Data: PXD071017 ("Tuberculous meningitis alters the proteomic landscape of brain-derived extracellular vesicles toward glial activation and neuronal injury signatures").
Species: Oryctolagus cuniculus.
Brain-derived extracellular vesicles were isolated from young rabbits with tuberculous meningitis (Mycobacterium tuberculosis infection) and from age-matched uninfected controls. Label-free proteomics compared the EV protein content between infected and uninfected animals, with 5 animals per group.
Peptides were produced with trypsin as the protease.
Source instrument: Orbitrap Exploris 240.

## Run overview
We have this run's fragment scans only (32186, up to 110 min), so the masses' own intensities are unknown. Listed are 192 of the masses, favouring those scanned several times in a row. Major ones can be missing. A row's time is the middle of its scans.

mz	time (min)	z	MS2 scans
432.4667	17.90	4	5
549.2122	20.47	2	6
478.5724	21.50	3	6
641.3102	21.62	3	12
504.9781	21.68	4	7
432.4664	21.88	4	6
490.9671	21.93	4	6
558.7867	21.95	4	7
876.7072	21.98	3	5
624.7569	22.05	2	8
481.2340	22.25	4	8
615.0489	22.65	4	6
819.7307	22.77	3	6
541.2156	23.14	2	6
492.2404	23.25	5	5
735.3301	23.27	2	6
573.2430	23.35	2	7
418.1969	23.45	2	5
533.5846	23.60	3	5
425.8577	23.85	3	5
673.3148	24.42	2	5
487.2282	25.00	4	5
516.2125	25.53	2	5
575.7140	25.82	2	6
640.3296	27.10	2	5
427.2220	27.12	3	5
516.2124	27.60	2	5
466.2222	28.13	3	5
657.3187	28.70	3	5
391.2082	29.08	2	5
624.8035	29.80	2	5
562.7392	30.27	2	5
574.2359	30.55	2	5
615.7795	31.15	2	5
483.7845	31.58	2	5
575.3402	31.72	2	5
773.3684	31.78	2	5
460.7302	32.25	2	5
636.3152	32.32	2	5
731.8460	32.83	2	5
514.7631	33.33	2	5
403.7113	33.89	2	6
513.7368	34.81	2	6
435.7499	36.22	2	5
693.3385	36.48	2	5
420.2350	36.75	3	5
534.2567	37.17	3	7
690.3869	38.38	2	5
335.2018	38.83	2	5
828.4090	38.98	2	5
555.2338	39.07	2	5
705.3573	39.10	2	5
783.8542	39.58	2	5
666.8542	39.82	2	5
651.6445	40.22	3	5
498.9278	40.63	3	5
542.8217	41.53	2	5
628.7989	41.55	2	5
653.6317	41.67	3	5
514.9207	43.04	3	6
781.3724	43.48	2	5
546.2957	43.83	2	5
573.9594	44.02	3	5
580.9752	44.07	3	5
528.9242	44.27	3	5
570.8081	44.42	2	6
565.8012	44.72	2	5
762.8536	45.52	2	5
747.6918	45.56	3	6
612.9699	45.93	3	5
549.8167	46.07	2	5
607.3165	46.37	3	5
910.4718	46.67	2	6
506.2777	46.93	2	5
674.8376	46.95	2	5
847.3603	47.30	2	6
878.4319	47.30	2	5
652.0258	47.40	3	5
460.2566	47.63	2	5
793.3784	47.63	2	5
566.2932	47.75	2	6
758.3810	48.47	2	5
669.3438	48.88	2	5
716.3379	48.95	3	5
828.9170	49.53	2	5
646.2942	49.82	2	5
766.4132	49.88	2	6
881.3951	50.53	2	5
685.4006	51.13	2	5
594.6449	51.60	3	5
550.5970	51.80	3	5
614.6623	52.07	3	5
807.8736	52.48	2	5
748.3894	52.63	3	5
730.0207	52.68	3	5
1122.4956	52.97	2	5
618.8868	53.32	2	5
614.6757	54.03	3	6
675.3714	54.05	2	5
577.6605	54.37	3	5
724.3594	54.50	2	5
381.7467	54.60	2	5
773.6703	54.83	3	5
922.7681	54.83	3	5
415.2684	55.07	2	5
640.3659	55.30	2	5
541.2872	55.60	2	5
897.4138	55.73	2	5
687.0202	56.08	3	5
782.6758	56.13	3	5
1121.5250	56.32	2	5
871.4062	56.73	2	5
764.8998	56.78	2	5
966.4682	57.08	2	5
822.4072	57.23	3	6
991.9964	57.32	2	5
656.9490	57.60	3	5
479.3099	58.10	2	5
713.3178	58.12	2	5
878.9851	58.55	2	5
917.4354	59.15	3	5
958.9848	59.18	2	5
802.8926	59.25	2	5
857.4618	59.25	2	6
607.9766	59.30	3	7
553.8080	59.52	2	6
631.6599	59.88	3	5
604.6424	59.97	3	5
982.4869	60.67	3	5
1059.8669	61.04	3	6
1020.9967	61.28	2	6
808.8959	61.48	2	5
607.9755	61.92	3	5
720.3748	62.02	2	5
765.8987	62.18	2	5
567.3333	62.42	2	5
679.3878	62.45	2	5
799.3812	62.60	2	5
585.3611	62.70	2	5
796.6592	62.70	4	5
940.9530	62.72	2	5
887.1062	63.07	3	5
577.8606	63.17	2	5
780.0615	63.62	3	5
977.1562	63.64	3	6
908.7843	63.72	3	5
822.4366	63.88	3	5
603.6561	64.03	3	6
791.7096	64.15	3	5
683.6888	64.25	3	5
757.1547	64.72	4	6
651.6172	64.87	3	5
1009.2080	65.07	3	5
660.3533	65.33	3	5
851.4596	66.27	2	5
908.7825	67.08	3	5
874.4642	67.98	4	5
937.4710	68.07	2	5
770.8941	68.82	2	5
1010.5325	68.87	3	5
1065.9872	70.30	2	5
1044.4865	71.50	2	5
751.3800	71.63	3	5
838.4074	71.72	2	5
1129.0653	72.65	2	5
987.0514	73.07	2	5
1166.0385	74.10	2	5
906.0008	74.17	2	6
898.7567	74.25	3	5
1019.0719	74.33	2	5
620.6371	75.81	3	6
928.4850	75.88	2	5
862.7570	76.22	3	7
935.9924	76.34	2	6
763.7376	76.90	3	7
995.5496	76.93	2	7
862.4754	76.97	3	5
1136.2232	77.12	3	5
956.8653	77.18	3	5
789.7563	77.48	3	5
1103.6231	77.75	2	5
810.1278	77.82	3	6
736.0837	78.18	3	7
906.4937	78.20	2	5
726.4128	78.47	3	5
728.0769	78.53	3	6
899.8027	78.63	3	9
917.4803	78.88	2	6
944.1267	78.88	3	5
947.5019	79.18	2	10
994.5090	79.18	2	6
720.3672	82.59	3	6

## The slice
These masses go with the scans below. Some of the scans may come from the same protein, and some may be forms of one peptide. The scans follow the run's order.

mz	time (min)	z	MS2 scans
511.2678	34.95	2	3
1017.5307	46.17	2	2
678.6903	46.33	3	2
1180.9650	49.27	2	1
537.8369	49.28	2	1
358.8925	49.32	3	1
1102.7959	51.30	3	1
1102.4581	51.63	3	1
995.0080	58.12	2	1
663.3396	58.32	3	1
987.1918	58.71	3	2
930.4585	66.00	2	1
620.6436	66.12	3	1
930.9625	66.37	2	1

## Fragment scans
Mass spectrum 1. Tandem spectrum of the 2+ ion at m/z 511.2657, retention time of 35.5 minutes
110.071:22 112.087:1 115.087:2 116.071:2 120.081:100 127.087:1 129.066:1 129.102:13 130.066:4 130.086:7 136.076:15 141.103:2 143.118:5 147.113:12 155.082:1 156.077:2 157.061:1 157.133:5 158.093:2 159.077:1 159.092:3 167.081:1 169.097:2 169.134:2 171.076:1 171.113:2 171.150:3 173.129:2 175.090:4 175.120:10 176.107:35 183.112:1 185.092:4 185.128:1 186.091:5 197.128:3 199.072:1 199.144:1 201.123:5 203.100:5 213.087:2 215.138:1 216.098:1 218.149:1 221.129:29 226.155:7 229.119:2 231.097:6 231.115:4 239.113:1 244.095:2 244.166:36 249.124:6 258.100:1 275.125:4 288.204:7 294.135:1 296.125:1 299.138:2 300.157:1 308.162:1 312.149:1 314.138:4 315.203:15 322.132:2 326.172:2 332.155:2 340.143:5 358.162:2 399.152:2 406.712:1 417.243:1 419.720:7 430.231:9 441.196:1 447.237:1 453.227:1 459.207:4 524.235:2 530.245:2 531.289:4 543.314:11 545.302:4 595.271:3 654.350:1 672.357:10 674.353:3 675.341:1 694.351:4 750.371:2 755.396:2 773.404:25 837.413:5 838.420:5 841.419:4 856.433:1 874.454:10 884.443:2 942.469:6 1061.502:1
Putative IDs:
1. FTTEIDAPK 0.99
What each peak is: imm F = 120.08, y1-H2O = 129.10, y1-NH3 = 130.09, internal AP-CO = 141.10, y1 = 147.11, internal AP = 169.10, internal ID-CO = 201.12, internal TE-H2O = 213.09, a2 = 221.13, y2-H2O = 226.16, internal ID = 229.12, internal TE = 231.10, b2-H2O = 231.12, y2 = 244.17, b2 = 249.12, internal IDA = 300.16, y3 = 315.20, internal EID = 358.16, y4 = 430.23, internal TEID = 459.21, y5 = 543.31, y6-H2O = 654.35, y6 = 672.36, y7-H2O = 755.40, y7 = 773.40, y8 = 874.45

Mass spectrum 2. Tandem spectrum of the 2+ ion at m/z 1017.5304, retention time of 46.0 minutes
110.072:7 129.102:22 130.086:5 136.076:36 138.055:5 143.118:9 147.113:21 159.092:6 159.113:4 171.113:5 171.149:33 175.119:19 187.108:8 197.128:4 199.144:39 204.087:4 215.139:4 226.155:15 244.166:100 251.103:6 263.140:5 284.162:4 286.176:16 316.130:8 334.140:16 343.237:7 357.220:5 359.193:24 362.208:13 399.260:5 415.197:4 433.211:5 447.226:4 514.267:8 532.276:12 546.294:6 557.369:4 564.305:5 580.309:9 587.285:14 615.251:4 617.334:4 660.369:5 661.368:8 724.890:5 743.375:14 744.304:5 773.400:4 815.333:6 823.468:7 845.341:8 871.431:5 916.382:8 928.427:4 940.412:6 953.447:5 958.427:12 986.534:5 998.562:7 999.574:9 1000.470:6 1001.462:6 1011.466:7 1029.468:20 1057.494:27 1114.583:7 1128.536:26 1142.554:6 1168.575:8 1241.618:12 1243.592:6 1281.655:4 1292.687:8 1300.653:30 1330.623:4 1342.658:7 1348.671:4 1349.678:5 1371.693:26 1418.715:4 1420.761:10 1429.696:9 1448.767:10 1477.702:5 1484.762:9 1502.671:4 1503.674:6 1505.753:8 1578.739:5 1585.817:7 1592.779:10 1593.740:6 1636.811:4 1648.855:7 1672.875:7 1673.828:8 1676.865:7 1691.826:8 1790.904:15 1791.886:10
Putative IDs:
1. VVYSTLAGEQYHETLVPK 0.99
What each peak is: imm H = 110.07, y1-H2O = 129.10, y1-NH3 = 130.09, imm Y = 136.08, y1 = 147.11, a2 = 171.15, internal VP = 197.13, b2 = 199.14, internal TL = 215.14, y2-H2O = 226.16, y2 = 244.17, internal YS = 251.10, internal VY = 263.14, y3 = 343.24, b3 = 362.21, b5-H2O = 532.28, y5 = 557.37, y7 = 823.47, y8 = 986.53, y9 = 1114.58, y11 = 1300.65, b12-H2O = 1330.62, b12 = 1348.67, b12 13C = 1349.68, y12 = 1371.69, b13 = 1477.70, y13 = 1484.76, b14 = 1578.74, y14 = 1585.82, y15 = 1672.88, b15-H2O = 1673.83, b15 = 1691.83, b16 = 1790.90
Likely co-fragmented peptide: SVVLMSHLGRPDGVPMPDK/2 at m/z 1018.03, with b2 = 187.11, b3 = 286.18, y3 = 359.19, b4 = 399.26, y5 = 587.29, b6 = 617.33, y7 = 743.38, y11 = 1168.58, y12 = 1281.66, b12 = 1292.69, y13 = 1418.72, b14 = 1448.77, y14 = 1505.75, b16 = 1676.87

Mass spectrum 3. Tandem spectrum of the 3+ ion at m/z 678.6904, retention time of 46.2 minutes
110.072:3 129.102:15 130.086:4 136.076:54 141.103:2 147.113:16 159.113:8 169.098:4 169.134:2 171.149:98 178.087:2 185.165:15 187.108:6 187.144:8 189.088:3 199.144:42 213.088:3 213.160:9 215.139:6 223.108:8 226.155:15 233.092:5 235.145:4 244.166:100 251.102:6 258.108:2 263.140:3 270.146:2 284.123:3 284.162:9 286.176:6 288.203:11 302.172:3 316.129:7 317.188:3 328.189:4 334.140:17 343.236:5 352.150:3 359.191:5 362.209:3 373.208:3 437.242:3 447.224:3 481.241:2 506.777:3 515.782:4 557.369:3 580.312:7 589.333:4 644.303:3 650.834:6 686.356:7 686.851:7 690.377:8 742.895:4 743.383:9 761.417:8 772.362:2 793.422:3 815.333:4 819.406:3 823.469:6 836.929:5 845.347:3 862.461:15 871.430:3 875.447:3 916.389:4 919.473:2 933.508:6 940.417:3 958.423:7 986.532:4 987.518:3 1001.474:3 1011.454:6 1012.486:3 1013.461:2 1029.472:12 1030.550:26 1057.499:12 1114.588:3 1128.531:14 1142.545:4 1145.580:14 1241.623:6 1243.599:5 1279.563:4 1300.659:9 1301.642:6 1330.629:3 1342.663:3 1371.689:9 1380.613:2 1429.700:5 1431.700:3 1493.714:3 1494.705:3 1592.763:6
Same neutral mass as scan 2, at another charge and at about the same time. Recurring here: scan 2's y2, y3, y5, y7, y8, y9, y11 and y12.
Putative IDs:
1. VVYSTLAGEQYHETLVPK 0.99
What each peak is: imm H = 110.07, y1-H2O = 129.10, y1-NH3 = 130.09, imm Y = 136.08, y1 = 147.11, a2 = 171.15, internal LV-CO = 185.17, internal TL-CO = 187.14, internal ST = 189.09, b2 = 199.14, internal LV = 213.16, internal TL = 215.14, internal YS-CO = 223.11, y2-H2O = 226.16, internal YS-H2O = 233.09, internal VY-CO = 235.15, y2 = 244.17, internal YS = 251.10, internal EQ = 258.11, internal VY = 263.14, internal STL-H2O = 284.16, internal TLA = 286.18, internal STL = 302.17, internal YST-H2O = 334.14, y3 = 343.24, internal YST = 352.15, b3 = 362.21, internal STLA = 373.21, internal HETL = 481.24, y5 = 557.37, y11++ = 650.83, y12++ = 686.36, y13++ = 742.90, y14++ = 793.42, y7 = 823.47, y15++ = 836.93, y8 = 986.53, y9 = 1114.59, y11 = 1300.66, b12-H2O = 1330.63, y12 = 1371.69

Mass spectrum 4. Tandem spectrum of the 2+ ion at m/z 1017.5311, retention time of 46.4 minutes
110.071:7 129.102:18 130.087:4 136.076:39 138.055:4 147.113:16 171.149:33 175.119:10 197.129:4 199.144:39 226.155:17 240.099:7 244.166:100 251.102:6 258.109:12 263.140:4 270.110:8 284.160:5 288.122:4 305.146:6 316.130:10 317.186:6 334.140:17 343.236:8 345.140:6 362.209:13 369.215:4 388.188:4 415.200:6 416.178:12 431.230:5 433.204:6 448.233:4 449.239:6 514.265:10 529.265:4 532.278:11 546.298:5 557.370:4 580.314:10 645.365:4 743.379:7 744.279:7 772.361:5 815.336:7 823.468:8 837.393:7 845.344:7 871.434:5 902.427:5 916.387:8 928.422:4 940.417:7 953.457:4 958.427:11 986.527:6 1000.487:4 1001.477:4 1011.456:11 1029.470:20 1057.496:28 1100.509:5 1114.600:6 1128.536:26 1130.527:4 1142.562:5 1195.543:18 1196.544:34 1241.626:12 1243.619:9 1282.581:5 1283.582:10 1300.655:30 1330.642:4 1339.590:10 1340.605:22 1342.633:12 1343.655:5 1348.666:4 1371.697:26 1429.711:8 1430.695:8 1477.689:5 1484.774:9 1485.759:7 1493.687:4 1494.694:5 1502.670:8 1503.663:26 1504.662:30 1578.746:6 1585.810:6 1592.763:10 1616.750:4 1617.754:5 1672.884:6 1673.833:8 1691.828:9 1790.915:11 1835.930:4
Same precursor as scan 2 and at about the same time. Recurring here: that scan's y7, y8, y9, y11, y12, y13, y14 and y15.
Putative IDs:
1. VVYSTLAGEQYHETLVPK 0.99
What each peak is: imm H = 110.07, y1-H2O = 129.10, y1-NH3 = 130.09, imm Y = 136.08, y1 = 147.11, a2 = 171.15, internal VP = 197.13, b2 = 199.14, y2-H2O = 226.16, internal EQ-H2O = 240.10, y2 = 244.17, internal YS = 251.10, internal EQ = 258.11, internal VY = 263.14, y3 = 343.24, b3 = 362.21, b4-H2O = 431.23, b4 = 449.24, b5-H2O = 532.28, y5 = 557.37, b6-H2O = 645.37, y7 = 823.47, y8 = 986.53, y9 = 1114.60, y10 = 1243.62, y11 = 1300.66, b12-H2O = 1330.64, b12 = 1348.67, y12 = 1371.70, b13 = 1477.69, y13 = 1484.77, b14 = 1578.75, y14 = 1585.81, y15 = 1672.88, b15-H2O = 1673.83, b15 = 1691.83, b16 = 1790.92, y16 = 1835.93
Likely co-fragmented peptide: ASEQIYGSPSSSPYEC(cam)LR/2 at m/z 1015.96, with y1 = 175.12, b3 = 288.12, b4 = 416.18, y3 = 448.23, b5 = 529.27, y6 = 837.39, y8 = 1011.46, y10 = 1195.54, y11 = 1282.58, y12 = 1339.59, y13 = 1502.67

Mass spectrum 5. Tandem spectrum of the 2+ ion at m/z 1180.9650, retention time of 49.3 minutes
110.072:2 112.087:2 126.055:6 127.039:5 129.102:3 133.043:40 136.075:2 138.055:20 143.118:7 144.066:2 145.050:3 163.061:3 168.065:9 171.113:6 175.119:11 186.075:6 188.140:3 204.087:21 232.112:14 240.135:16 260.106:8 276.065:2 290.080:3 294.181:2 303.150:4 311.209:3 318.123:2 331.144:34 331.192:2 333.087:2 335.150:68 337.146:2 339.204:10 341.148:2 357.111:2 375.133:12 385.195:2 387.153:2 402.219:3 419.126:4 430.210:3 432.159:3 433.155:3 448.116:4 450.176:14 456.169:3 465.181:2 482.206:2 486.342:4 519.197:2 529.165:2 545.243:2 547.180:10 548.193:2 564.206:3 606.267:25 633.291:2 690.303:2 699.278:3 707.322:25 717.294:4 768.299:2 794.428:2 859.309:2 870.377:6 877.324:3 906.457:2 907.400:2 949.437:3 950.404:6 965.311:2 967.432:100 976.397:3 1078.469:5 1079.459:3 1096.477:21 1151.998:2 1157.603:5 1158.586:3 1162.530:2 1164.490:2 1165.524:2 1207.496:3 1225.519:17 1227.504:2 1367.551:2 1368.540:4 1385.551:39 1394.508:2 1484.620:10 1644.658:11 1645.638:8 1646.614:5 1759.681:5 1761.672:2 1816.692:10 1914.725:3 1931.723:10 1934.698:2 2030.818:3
Putative IDs:
1. GLC(cam)VDGDC(cam)VC(cam)EEPYTGVDC(cam)R 0.99
What each peak is: imm R-NH3 = 112.09, imm C(cam) = 133.04, imm Y = 136.08, a2 = 143.12, b2 = 171.11, y1 = 175.12, internal C(cam)V-CO = 232.11, internal C(cam)V = 260.11, internal DC(cam) = 276.07, internal C(cam)E = 290.08, a3 = 303.15, y2-NH3 = 318.12, b3 = 331.14, internal GDC(cam) = 333.09, y2 = 335.15, internal C(cam)VD = 375.13, internal VDGD = 387.15, a4 = 402.22, internal C(cam)EE = 419.13, b4 = 430.21, y3-H2O = 432.16, y3-NH3 = 433.16, internal DGDC(cam) = 448.12, y3 = 450.18, b5 = 545.24, y5 = 606.27, internal PYTGVD = 633.29, b7-H2O = 699.28, y6 = 707.32, b7 = 717.29, b8-H2O = 859.31, y7 = 870.38, b8 = 877.32, y8-H2O = 949.44, y8-NH3 = 950.40, y8 = 967.43, b9 = 976.40, y9-H2O = 1078.47, y9-NH3 = 1079.46, y9 = 1096.48, y10-H2O = 1207.50, y10 = 1225.52, y11-H2O = 1367.55, y11-NH3 = 1368.54, y11 = 1385.55, b12 = 1394.51, y12 = 1484.62, y13 = 1644.66, y14 = 1759.68, y15 = 1816.69, y16-NH3 = 1914.73, y16 = 1931.72, y17 = 2030.82

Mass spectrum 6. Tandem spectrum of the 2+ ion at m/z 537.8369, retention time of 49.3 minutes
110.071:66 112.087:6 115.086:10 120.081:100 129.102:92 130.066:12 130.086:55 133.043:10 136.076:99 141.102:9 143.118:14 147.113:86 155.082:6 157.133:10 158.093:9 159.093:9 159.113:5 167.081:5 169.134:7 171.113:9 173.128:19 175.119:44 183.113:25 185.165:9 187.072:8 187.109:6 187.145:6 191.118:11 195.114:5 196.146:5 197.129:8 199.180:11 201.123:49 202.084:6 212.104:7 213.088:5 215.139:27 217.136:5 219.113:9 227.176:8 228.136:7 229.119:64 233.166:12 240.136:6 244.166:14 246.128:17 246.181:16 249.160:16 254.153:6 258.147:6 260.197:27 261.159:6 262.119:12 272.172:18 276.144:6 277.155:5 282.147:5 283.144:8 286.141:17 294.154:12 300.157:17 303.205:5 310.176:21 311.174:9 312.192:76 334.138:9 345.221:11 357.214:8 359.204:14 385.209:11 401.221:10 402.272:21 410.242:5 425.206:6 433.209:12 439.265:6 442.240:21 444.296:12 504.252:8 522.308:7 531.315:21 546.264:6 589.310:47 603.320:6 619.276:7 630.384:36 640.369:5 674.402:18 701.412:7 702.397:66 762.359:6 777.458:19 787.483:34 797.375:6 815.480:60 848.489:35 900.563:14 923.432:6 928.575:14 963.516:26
Putative IDs:
1. ARVDFILLK 0.95
What each peak is: imm R-NH3 = 112.09, imm F = 120.08, y1-H2O = 129.10, y1-NH3 = 130.09, y1 = 147.11, y2 = 260.20, b4 = 442.24, b5 = 589.31, a6 = 674.40, b6 = 702.40, a7 = 787.48, b7 = 815.48

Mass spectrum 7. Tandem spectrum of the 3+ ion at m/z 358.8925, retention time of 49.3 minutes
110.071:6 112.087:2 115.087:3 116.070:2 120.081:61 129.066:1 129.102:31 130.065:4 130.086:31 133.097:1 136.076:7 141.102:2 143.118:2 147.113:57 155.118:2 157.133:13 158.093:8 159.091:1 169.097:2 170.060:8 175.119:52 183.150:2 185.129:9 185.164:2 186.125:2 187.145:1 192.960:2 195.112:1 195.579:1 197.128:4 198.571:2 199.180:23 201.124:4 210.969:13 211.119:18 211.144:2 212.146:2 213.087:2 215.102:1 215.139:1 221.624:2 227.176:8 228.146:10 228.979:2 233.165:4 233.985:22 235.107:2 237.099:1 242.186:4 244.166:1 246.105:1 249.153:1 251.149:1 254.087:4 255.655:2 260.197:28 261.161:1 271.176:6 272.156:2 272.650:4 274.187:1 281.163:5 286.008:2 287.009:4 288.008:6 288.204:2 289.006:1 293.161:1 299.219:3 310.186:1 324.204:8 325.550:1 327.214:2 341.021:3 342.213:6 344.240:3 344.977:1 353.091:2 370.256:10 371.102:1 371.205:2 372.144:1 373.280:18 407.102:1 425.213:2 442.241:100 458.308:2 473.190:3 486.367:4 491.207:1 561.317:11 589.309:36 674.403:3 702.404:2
The same neutral mass as scan 6, in a different charge state and at about the same time. The peaks in common include scan 6's b4, b5, y1 and y2.
Putative IDs:
1. ARVDFILLK 0.99
What each peak is: imm R-NH3 = 112.09, imm F = 120.08, y1-H2O = 129.10, y1-NH3 = 130.09, y1 = 147.11, y3++ = 187.15, internal IL-CO = 199.18, b2-NH3 = 211.12, internal VD = 215.10, b4++ = 221.62, internal IL = 227.18, b2 = 228.15, internal FI-CO = 233.17, y2-H2O = 242.19, y2 = 260.20, internal FI = 261.16, a3 = 299.22, b3-NH3 = 310.19, b3 = 327.21, internal RVD = 371.21, y3 = 373.28, b4-NH3 = 425.21, b4 = 442.24, y4 = 486.37, a5 = 561.32, b5 = 589.31

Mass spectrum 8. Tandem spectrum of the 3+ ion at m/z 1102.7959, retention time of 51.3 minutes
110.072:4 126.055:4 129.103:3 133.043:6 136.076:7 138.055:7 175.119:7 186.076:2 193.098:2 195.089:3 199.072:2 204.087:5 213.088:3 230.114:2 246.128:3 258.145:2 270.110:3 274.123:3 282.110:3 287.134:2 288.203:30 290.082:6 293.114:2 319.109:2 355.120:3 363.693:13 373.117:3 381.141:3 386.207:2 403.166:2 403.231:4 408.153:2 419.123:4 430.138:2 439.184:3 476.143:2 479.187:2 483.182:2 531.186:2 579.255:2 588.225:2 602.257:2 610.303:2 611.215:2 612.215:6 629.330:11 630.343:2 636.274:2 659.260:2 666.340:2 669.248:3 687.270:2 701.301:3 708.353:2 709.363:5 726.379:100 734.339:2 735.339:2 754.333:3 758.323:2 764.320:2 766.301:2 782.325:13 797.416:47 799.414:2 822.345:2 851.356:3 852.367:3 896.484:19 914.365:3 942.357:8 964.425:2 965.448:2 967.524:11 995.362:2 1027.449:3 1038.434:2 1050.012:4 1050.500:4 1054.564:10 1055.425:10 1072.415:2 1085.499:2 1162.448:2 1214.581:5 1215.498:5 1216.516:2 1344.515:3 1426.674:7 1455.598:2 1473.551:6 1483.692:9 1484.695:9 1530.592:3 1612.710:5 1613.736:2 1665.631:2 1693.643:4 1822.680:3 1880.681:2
Putative IDs:
1. GHC(cam)QEGLC(cam)IC(cam)EEGYEGPDC(cam)SAVAPPEDLR at M+1 0.99
What each peak is: imm H = 110.07, imm C(cam) = 133.04, imm Y = 136.08, y1 = 175.12, b2 = 195.09, internal PD = 213.09, internal LC(cam)-CO = 246.13, internal SAV = 258.15, internal GPD = 270.11, internal LC(cam) = 274.12, y2 = 288.20, internal C(cam)E = 290.08, internal YE = 293.11, internal C(cam)SA = 319.11, b3 = 355.12, y6++ = 363.69, internal PDC(cam) = 373.12, y3-NH3 = 386.21, internal IC(cam)E = 403.17, y3 = 403.23, internal C(cam)EE = 419.12, internal GPDC(cam) = 430.14, internal PPED = 439.18, internal C(cam)EEG = 476.14, b4 = 483.18, internal PDC(cam)SA = 531.19, b5 = 612.22, y5 = 629.33, b6 = 669.25, y6-NH3 = 709.36, y6 = 726.38, a7 = 754.33, b7-H2O = 764.32, b7 = 782.33, y7 = 797.42, y8 = 896.48, a8 = 914.37, b8 = 942.36, y9 = 967.52, a9 = 1027.45, b9-NH3 = 1038.43, y10 = 1054.56, b9 = 1055.43, y11 = 1214.58, b11 = 1344.52, y13 = 1426.67, b12 = 1473.55, y14 = 1483.69, y14 13C = 1484.70, b13 = 1530.59, y15 = 1612.71, b14 = 1693.64, b15 = 1822.68

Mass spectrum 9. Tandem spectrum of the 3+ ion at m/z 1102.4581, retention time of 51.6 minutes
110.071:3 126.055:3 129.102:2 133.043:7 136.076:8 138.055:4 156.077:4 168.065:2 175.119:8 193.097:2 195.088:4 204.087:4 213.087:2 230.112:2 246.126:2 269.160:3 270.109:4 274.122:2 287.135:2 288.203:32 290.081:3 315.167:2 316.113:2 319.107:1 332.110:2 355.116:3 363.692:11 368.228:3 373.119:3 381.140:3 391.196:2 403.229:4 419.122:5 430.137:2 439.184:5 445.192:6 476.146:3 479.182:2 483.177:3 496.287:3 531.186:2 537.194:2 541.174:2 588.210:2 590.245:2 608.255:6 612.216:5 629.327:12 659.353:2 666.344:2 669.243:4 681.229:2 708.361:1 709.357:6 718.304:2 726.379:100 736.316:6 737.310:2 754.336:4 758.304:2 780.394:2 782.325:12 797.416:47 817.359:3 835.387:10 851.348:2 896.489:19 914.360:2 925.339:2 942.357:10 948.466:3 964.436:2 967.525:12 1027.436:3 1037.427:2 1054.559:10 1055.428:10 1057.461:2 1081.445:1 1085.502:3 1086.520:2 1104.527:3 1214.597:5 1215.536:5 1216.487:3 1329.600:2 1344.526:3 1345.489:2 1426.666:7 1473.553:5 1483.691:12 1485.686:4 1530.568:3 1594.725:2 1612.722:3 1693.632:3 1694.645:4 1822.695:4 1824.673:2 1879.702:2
Putative IDs:
1. GHC(cam)QEGLC(cam)IC(cam)EEGYEGPDC(cam)SAVAPPEDLR 0.99
What each peak is: imm H = 110.07, imm C(cam) = 133.04, imm Y = 136.08, y1 = 175.12, b2 = 195.09, internal PD = 213.09, internal LC(cam)-CO = 246.13, internal GPD = 270.11, internal LC(cam) = 274.12, y2 = 288.20, internal C(cam)E = 290.08, y5++ = 315.17, internal EEG = 316.11, internal C(cam)SA = 319.11, b3 = 355.12, y6++ = 363.69, internal PDC(cam) = 373.12, y3 = 403.23, internal C(cam)EE = 419.12, internal GPDC(cam) = 430.14, internal PPED = 439.18, internal C(cam)EEG = 476.15, b4 = 483.18, internal PDC(cam)SA = 531.19, b5 = 612.22, y5 = 629.33, b6 = 669.24, y6-H2O = 708.36, y6-NH3 = 709.36, y6 = 726.38, a7 = 754.34, y7-NH3 = 780.39, b7 = 782.33, y7 = 797.42, y8 = 896.49, a8 = 914.36, b8-NH3 = 925.34, b8 = 942.36, y9 = 967.53, b9-H2O = 1037.43, y10 = 1054.56, b9 = 1055.43, y11 = 1214.60, y12 = 1329.60, b11 = 1344.53, y13 = 1426.67, b12 = 1473.55, y14 = 1483.69, b13 = 1530.57, y15-H2O = 1594.73, y15 = 1612.72, b14 = 1693.63, b14 13C = 1694.65, b15 = 1822.70, b16 = 1879.70

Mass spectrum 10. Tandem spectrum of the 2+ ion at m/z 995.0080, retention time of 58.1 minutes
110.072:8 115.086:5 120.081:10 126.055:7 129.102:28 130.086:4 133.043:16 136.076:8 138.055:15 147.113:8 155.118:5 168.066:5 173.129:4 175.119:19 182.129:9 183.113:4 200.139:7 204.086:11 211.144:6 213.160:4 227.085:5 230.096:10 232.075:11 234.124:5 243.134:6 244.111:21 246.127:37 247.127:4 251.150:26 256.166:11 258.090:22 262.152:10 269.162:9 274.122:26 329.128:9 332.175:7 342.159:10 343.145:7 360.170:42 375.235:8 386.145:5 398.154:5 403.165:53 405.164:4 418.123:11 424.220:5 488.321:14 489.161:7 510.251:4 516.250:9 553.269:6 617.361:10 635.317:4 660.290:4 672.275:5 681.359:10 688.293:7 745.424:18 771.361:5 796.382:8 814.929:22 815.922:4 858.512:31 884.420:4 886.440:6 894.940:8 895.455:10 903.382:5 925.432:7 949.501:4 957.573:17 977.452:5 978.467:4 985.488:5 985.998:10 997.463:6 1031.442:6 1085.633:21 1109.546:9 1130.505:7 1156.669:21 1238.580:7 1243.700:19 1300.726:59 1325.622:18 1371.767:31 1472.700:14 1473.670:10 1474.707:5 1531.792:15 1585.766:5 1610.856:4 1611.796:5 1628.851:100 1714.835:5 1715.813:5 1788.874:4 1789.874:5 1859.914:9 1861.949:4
Putative IDs:
1. KAC(cam)PC(cam)AGSAQVLQELLSR at M+1 0.99
What each peak is: imm C(cam) = 133.04, y1 = 175.12, b2-H2O = 182.13, b2-NH3 = 183.11, b2 = 200.14, internal VL = 213.16, internal C(cam)P-CO = 230.10, internal AC(cam) = 232.08, internal EL = 243.13, internal C(cam)P = 258.09, y2 = 262.15, internal AC(cam)P = 329.13, a3 = 332.18, b3-H2O = 342.16, b3-NH3 = 343.15, b3 = 360.17, y3 = 375.24, internal C(cam)PC(cam) = 418.12, y4 = 488.32, internal AC(cam)PC(cam) = 489.16, y5 = 617.36, b6 = 688.29, y6 = 745.42, y15++ = 814.93, y7 = 858.51, y16++ = 894.94, b9 = 903.38, y8 = 957.57, precursor-NH3++ = 986.00, b10 = 1031.44, y9 = 1085.63, b11 = 1130.51, y10 = 1156.67, y11 = 1243.70, y12 = 1300.73, y13 = 1371.77, y14 = 1531.79, y15 = 1628.85, y16 = 1788.87, y16 13C = 1789.87, y17 = 1859.91

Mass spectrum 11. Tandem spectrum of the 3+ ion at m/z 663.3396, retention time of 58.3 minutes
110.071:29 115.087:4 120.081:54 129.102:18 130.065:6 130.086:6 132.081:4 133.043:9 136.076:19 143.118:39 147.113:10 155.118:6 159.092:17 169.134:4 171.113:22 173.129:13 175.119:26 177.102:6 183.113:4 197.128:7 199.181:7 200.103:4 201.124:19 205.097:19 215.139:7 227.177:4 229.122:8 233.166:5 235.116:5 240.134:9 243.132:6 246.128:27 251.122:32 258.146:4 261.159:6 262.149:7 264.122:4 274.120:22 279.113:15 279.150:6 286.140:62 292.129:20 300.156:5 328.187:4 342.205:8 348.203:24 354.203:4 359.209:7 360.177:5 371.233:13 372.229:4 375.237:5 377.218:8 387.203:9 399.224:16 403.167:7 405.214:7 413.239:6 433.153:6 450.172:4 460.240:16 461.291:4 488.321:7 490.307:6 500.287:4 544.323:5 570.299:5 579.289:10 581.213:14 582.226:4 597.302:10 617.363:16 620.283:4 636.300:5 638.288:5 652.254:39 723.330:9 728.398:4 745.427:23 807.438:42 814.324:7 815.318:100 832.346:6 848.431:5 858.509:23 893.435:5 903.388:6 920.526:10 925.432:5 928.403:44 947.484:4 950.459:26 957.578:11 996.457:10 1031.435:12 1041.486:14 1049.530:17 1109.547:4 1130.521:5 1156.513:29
Putative IDs:
1. KAC(cam)PC(cam)AGSAQVLQELLSR 0.99
What each peak is: imm C(cam) = 133.04, y1 = 175.12, b2-NH3 = 183.11, y2 = 262.15, b3 = 360.18, y3 = 375.24, y4 = 488.32, y5 = 617.36, y6-NH3 = 728.40, y6 = 745.43, b8-NH3 = 815.32, b8 = 832.35, y7 = 858.51, b9 = 903.39, y8 = 957.58, b10 = 1031.44, b11 = 1130.52
Likely co-fragmented peptide: FGSLLPIHPVTSG/2 at m/z 662.87, with b2 = 205.10, y3 = 264.12, b3 = 292.13, b4 = 405.21, y5 = 460.24, y6 = 597.30, y8 = 807.44, y9 = 920.53

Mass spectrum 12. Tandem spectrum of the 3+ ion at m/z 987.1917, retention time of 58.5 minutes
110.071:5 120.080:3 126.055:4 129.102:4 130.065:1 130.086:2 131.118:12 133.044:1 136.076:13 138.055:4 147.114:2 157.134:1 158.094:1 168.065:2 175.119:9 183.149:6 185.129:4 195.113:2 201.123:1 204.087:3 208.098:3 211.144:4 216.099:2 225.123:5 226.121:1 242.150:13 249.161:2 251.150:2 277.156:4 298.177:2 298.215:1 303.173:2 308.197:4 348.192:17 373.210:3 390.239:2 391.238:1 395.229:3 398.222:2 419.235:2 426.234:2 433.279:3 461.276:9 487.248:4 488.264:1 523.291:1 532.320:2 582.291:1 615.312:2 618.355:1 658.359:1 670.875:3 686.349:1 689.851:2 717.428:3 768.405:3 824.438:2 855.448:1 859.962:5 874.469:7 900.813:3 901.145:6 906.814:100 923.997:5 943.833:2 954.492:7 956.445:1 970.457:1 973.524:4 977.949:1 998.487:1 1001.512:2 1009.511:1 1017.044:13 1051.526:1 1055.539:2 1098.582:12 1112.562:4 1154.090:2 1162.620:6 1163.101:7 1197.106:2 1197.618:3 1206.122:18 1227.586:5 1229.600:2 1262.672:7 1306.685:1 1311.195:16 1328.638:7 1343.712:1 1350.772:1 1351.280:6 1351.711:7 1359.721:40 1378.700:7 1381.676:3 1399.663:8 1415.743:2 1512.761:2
Putative IDs:
1. LQPPLSQYSVQALRPGSQYEVSVSAVR 0.99
What each peak is: imm Y = 136.08, y1-NH3 = 158.09, y1 = 175.12, b2-NH3 = 225.12, b2 = 242.15, internal PLS = 298.18, internal PPL = 308.20, internal VSVS = 373.21, internal PPLS = 395.23, b4-NH3 = 419.24, internal PLSQ = 426.23, internal PPLSQ = 523.29, b5-NH3 = 532.32, y6 = 618.36, internal PPLSQY = 686.35, y13++ = 689.85, y7 = 717.43, y15++ = 824.44, y16++ = 859.96, y24+++ = 874.47, y25+++ = 906.81, y17++ = 924.00, y18++ = 973.52, y19++ = 1017.04, y20++ = 1098.58, y21-NH3++ = 1154.09, y21++ = 1162.62, b21-NH3++ = 1163.10, y22-H2O++ = 1197.11, y22-NH3++ = 1197.62, y22++ = 1206.12, y23++ = 1262.67, y24++ = 1311.20, b25++ = 1343.71, y25++ = 1359.72, y13 = 1378.70

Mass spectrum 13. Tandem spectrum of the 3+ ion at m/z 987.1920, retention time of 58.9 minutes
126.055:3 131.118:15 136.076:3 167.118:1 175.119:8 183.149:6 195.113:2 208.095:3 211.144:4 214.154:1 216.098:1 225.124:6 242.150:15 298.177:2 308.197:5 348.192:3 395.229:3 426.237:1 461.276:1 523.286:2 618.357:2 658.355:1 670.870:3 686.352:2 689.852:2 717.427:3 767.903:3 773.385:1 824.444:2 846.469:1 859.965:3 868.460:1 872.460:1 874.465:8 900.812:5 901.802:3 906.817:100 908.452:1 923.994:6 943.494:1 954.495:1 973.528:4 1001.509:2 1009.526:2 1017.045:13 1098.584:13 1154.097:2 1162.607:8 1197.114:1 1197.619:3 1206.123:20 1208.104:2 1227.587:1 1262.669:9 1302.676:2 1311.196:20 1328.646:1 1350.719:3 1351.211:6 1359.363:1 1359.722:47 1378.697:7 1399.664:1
Same precursor as scan 12 and at about the same time. Recurring here: scan 12's y20++, y21++, y22++, y23++, y24++, y24+++, y25++ and y25+++.
Putative IDs:
1. LQPPLSQYSVQALRPGSQYEVSVSAVR 0.99
What each peak is: imm Y = 136.08, internal PP-CO = 167.12, y1 = 175.12, internal PL-CO = 183.15, internal PP = 195.11, internal PL = 211.14, a2 = 214.15, internal SQ = 216.10, b2-NH3 = 225.12, b2 = 242.15, internal PLS = 298.18, internal PPL = 308.20, internal PPLS = 395.23, internal PLSQ = 426.24, internal PPLSQ = 523.29, y6 = 618.36, internal PPLSQY = 686.35, y13++ = 689.85, y7 = 717.43, y14++ = 767.90, y15++ = 824.44, y8 = 846.47, y16++ = 859.97, y24+++ = 874.47, y25+++ = 906.82, y17++ = 923.99, y18++ = 973.53, y9 = 1009.53, y19++ = 1017.05, y20++ = 1098.58, y21-NH3++ = 1154.10, y21++ = 1162.61, y22-H2O++ = 1197.11, y22-NH3++ = 1197.62, y22++ = 1206.12, y23++ = 1262.67, y24-NH3++ = 1302.68, y24++ = 1311.20, y25-H2O++ = 1350.72, y25-NH3++ = 1351.21, y25++ = 1359.72, y13 = 1378.70

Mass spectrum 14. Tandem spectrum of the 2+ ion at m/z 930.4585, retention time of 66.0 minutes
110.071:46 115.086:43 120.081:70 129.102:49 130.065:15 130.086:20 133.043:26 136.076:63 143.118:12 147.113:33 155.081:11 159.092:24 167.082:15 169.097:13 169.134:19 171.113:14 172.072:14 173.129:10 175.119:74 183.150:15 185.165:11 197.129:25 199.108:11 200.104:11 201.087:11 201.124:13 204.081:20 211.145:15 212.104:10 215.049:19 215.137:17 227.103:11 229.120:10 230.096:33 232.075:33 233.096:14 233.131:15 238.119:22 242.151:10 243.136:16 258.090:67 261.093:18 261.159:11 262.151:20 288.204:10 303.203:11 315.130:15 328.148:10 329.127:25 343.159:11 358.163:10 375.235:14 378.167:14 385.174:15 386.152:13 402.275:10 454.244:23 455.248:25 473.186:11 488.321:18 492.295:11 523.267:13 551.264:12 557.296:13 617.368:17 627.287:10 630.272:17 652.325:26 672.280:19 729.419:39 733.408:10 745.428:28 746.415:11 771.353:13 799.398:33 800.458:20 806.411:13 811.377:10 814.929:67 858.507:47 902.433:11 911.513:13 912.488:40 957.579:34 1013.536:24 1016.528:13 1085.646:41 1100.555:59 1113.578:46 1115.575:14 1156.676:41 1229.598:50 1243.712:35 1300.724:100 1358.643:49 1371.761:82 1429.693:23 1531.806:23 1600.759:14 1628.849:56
Compared with scan 11, the neutral mass is about 128.09 Da lighter. Shared peaks include that scan's y1, y2, y3, y4, y5, y6, y7 and y8.
Putative IDs:
1. AC(cam)PC(cam)AGSAQVLQELLSR 0.99
What each peak is: imm C(cam) = 133.04, y1 = 175.12, a2 = 204.08, b2 = 232.08, y2 = 262.15, b3 = 329.13, y3 = 375.24, internal PC(cam)AG = 386.15, internal PC(cam)AGS = 473.19, y4 = 488.32, y5 = 617.37, y6 = 745.43, y15-NH3++ = 806.41, y15++ = 814.93, y7 = 858.51, y8 = 957.58, y9 = 1085.65, y10 = 1156.68, y11 = 1243.71, y12 = 1300.72, y13 = 1371.76, y14 = 1531.81, y15 = 1628.85
Likely co-fragmented peptide: MEGNAEESTLFC(cam)FAVR/2 at m/z 930.92, with b2 = 261.09, y4 = 492.30, y5 = 652.33, y6 = 799.40, y9 = 1100.56, y10 = 1229.60, y11 = 1358.64, y12 = 1429.69, y14 = 1600.76

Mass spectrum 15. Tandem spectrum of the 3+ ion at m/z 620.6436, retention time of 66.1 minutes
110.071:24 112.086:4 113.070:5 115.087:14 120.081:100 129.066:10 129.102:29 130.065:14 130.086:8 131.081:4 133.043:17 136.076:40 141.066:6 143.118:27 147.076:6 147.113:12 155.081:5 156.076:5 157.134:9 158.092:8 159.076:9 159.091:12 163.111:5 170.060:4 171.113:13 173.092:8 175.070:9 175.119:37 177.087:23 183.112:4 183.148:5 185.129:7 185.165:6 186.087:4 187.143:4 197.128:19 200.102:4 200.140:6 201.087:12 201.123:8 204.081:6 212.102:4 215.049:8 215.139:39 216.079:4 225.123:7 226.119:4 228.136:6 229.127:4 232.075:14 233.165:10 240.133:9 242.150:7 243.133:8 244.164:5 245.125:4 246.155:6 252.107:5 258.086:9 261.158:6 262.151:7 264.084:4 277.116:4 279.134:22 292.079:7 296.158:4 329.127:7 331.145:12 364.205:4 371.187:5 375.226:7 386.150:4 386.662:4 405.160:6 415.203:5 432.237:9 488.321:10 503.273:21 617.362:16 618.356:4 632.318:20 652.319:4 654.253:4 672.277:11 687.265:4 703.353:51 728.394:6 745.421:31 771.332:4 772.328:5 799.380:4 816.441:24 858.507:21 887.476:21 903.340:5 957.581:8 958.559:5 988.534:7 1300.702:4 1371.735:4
Same neutral mass as scan 14, in a different charge state and at about the same time. Recurring here: that scan's b3, y1, y2, y4, y5, y6, y7 and y8.
Putative IDs:
1. AC(cam)PC(cam)AGSAQVLQELLSR 0.99
What each peak is: imm R-NH3 = 112.09, imm C(cam) = 133.04, y1-NH3 = 158.09, y1 = 175.12, a2 = 204.08, b2 = 232.08, y2-NH3 = 245.13, y2 = 262.15, b3 = 329.13, y6-H2O++ = 364.21, y4 = 488.32, y5 = 617.36, y6-NH3 = 728.39, y6 = 745.42, y7 = 858.51, b9 = 903.34, y8 = 957.58

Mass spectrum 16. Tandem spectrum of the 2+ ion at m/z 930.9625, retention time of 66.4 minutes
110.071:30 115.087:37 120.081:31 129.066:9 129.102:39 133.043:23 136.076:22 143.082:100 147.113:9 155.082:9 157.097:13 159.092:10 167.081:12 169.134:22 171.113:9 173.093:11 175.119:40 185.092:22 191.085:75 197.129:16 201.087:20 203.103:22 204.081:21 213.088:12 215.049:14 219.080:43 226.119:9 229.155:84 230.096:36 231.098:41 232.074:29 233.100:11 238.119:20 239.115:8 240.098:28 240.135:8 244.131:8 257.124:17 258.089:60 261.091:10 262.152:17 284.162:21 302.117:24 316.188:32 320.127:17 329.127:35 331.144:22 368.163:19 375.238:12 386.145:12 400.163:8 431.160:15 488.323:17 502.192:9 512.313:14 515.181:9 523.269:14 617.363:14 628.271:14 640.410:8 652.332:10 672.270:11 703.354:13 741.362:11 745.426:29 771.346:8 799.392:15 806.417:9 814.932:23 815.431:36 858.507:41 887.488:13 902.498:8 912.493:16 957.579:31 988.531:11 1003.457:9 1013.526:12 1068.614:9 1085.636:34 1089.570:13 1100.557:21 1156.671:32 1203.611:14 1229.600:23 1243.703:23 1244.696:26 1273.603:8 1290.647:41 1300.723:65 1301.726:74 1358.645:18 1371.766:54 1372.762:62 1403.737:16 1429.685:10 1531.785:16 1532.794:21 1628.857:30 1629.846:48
Putative IDs:
1. AC(cam)PC(cam)AGSAQVLQELLSR at M+1 0.99
What each peak is: imm C(cam) = 133.04, y1 = 175.12, a2 = 204.08, b2 = 232.07, y2 = 262.15, b3 = 329.13, y3 = 375.24, y4 = 488.32, y5 = 617.36, y6 = 745.43, y15-NH3++ = 806.42, y15++ = 814.93, y15++ 13C = 815.43, y7 = 858.51, y8 = 957.58, y9-NH3 = 1068.61, y9 = 1085.64, y10 = 1156.67, y11 = 1243.70, y11 13C = 1244.70, y12 = 1300.72, y12 13C = 1301.73, y13 = 1371.77, y13 13C = 1372.76, y14 = 1531.79, y14 13C = 1532.79, y15 = 1628.86

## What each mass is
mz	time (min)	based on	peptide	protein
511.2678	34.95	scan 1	FTTEIDAPK	TNR
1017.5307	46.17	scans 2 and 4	VVYSTLAGEQYHETLVPK	TNR
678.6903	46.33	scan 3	VVYSTLAGEQYHETLVPK	TNR
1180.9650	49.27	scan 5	GLC(cam)VDGDC(cam)VC(cam)EEPYTGVDC(cam)R	TNR
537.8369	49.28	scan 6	ARVDFILLK	TNR
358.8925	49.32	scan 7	ARVDFILLK	TNR
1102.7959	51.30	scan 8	GHC(cam)QEGLC(cam)IC(cam)EEGYEGPDC(cam)SAVAPPEDLR at M+1	TNR
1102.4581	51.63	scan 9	GHC(cam)QEGLC(cam)IC(cam)EEGYEGPDC(cam)SAVAPPEDLR	TNR
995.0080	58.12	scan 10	KAC(cam)PC(cam)AGSAQVLQELLSR at M+1	TNR
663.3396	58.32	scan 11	KAC(cam)PC(cam)AGSAQVLQELLSR	TNR
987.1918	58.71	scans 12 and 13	LQPPLSQYSVQALRPGSQYEVSVSAVR	TNR
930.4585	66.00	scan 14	AC(cam)PC(cam)AGSAQVLQELLSR	TNR
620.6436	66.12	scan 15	AC(cam)PC(cam)AGSAQVLQELLSR	TNR
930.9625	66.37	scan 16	AC(cam)PC(cam)AGSAQVLQELLSR at M+1	TNR

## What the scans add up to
- Scans 1, 2, 3, 4, 5, 6, 7, 8, 9, 10, 11, 12, 13, 14, 15 and 16: 8 peptides of Tenascin-R (TNR, G1TEG5). These scans cover residues 124-141, 244-263, 306-334, 530-538, 553-579, 591-599 and 627-644 of its 1359 residues.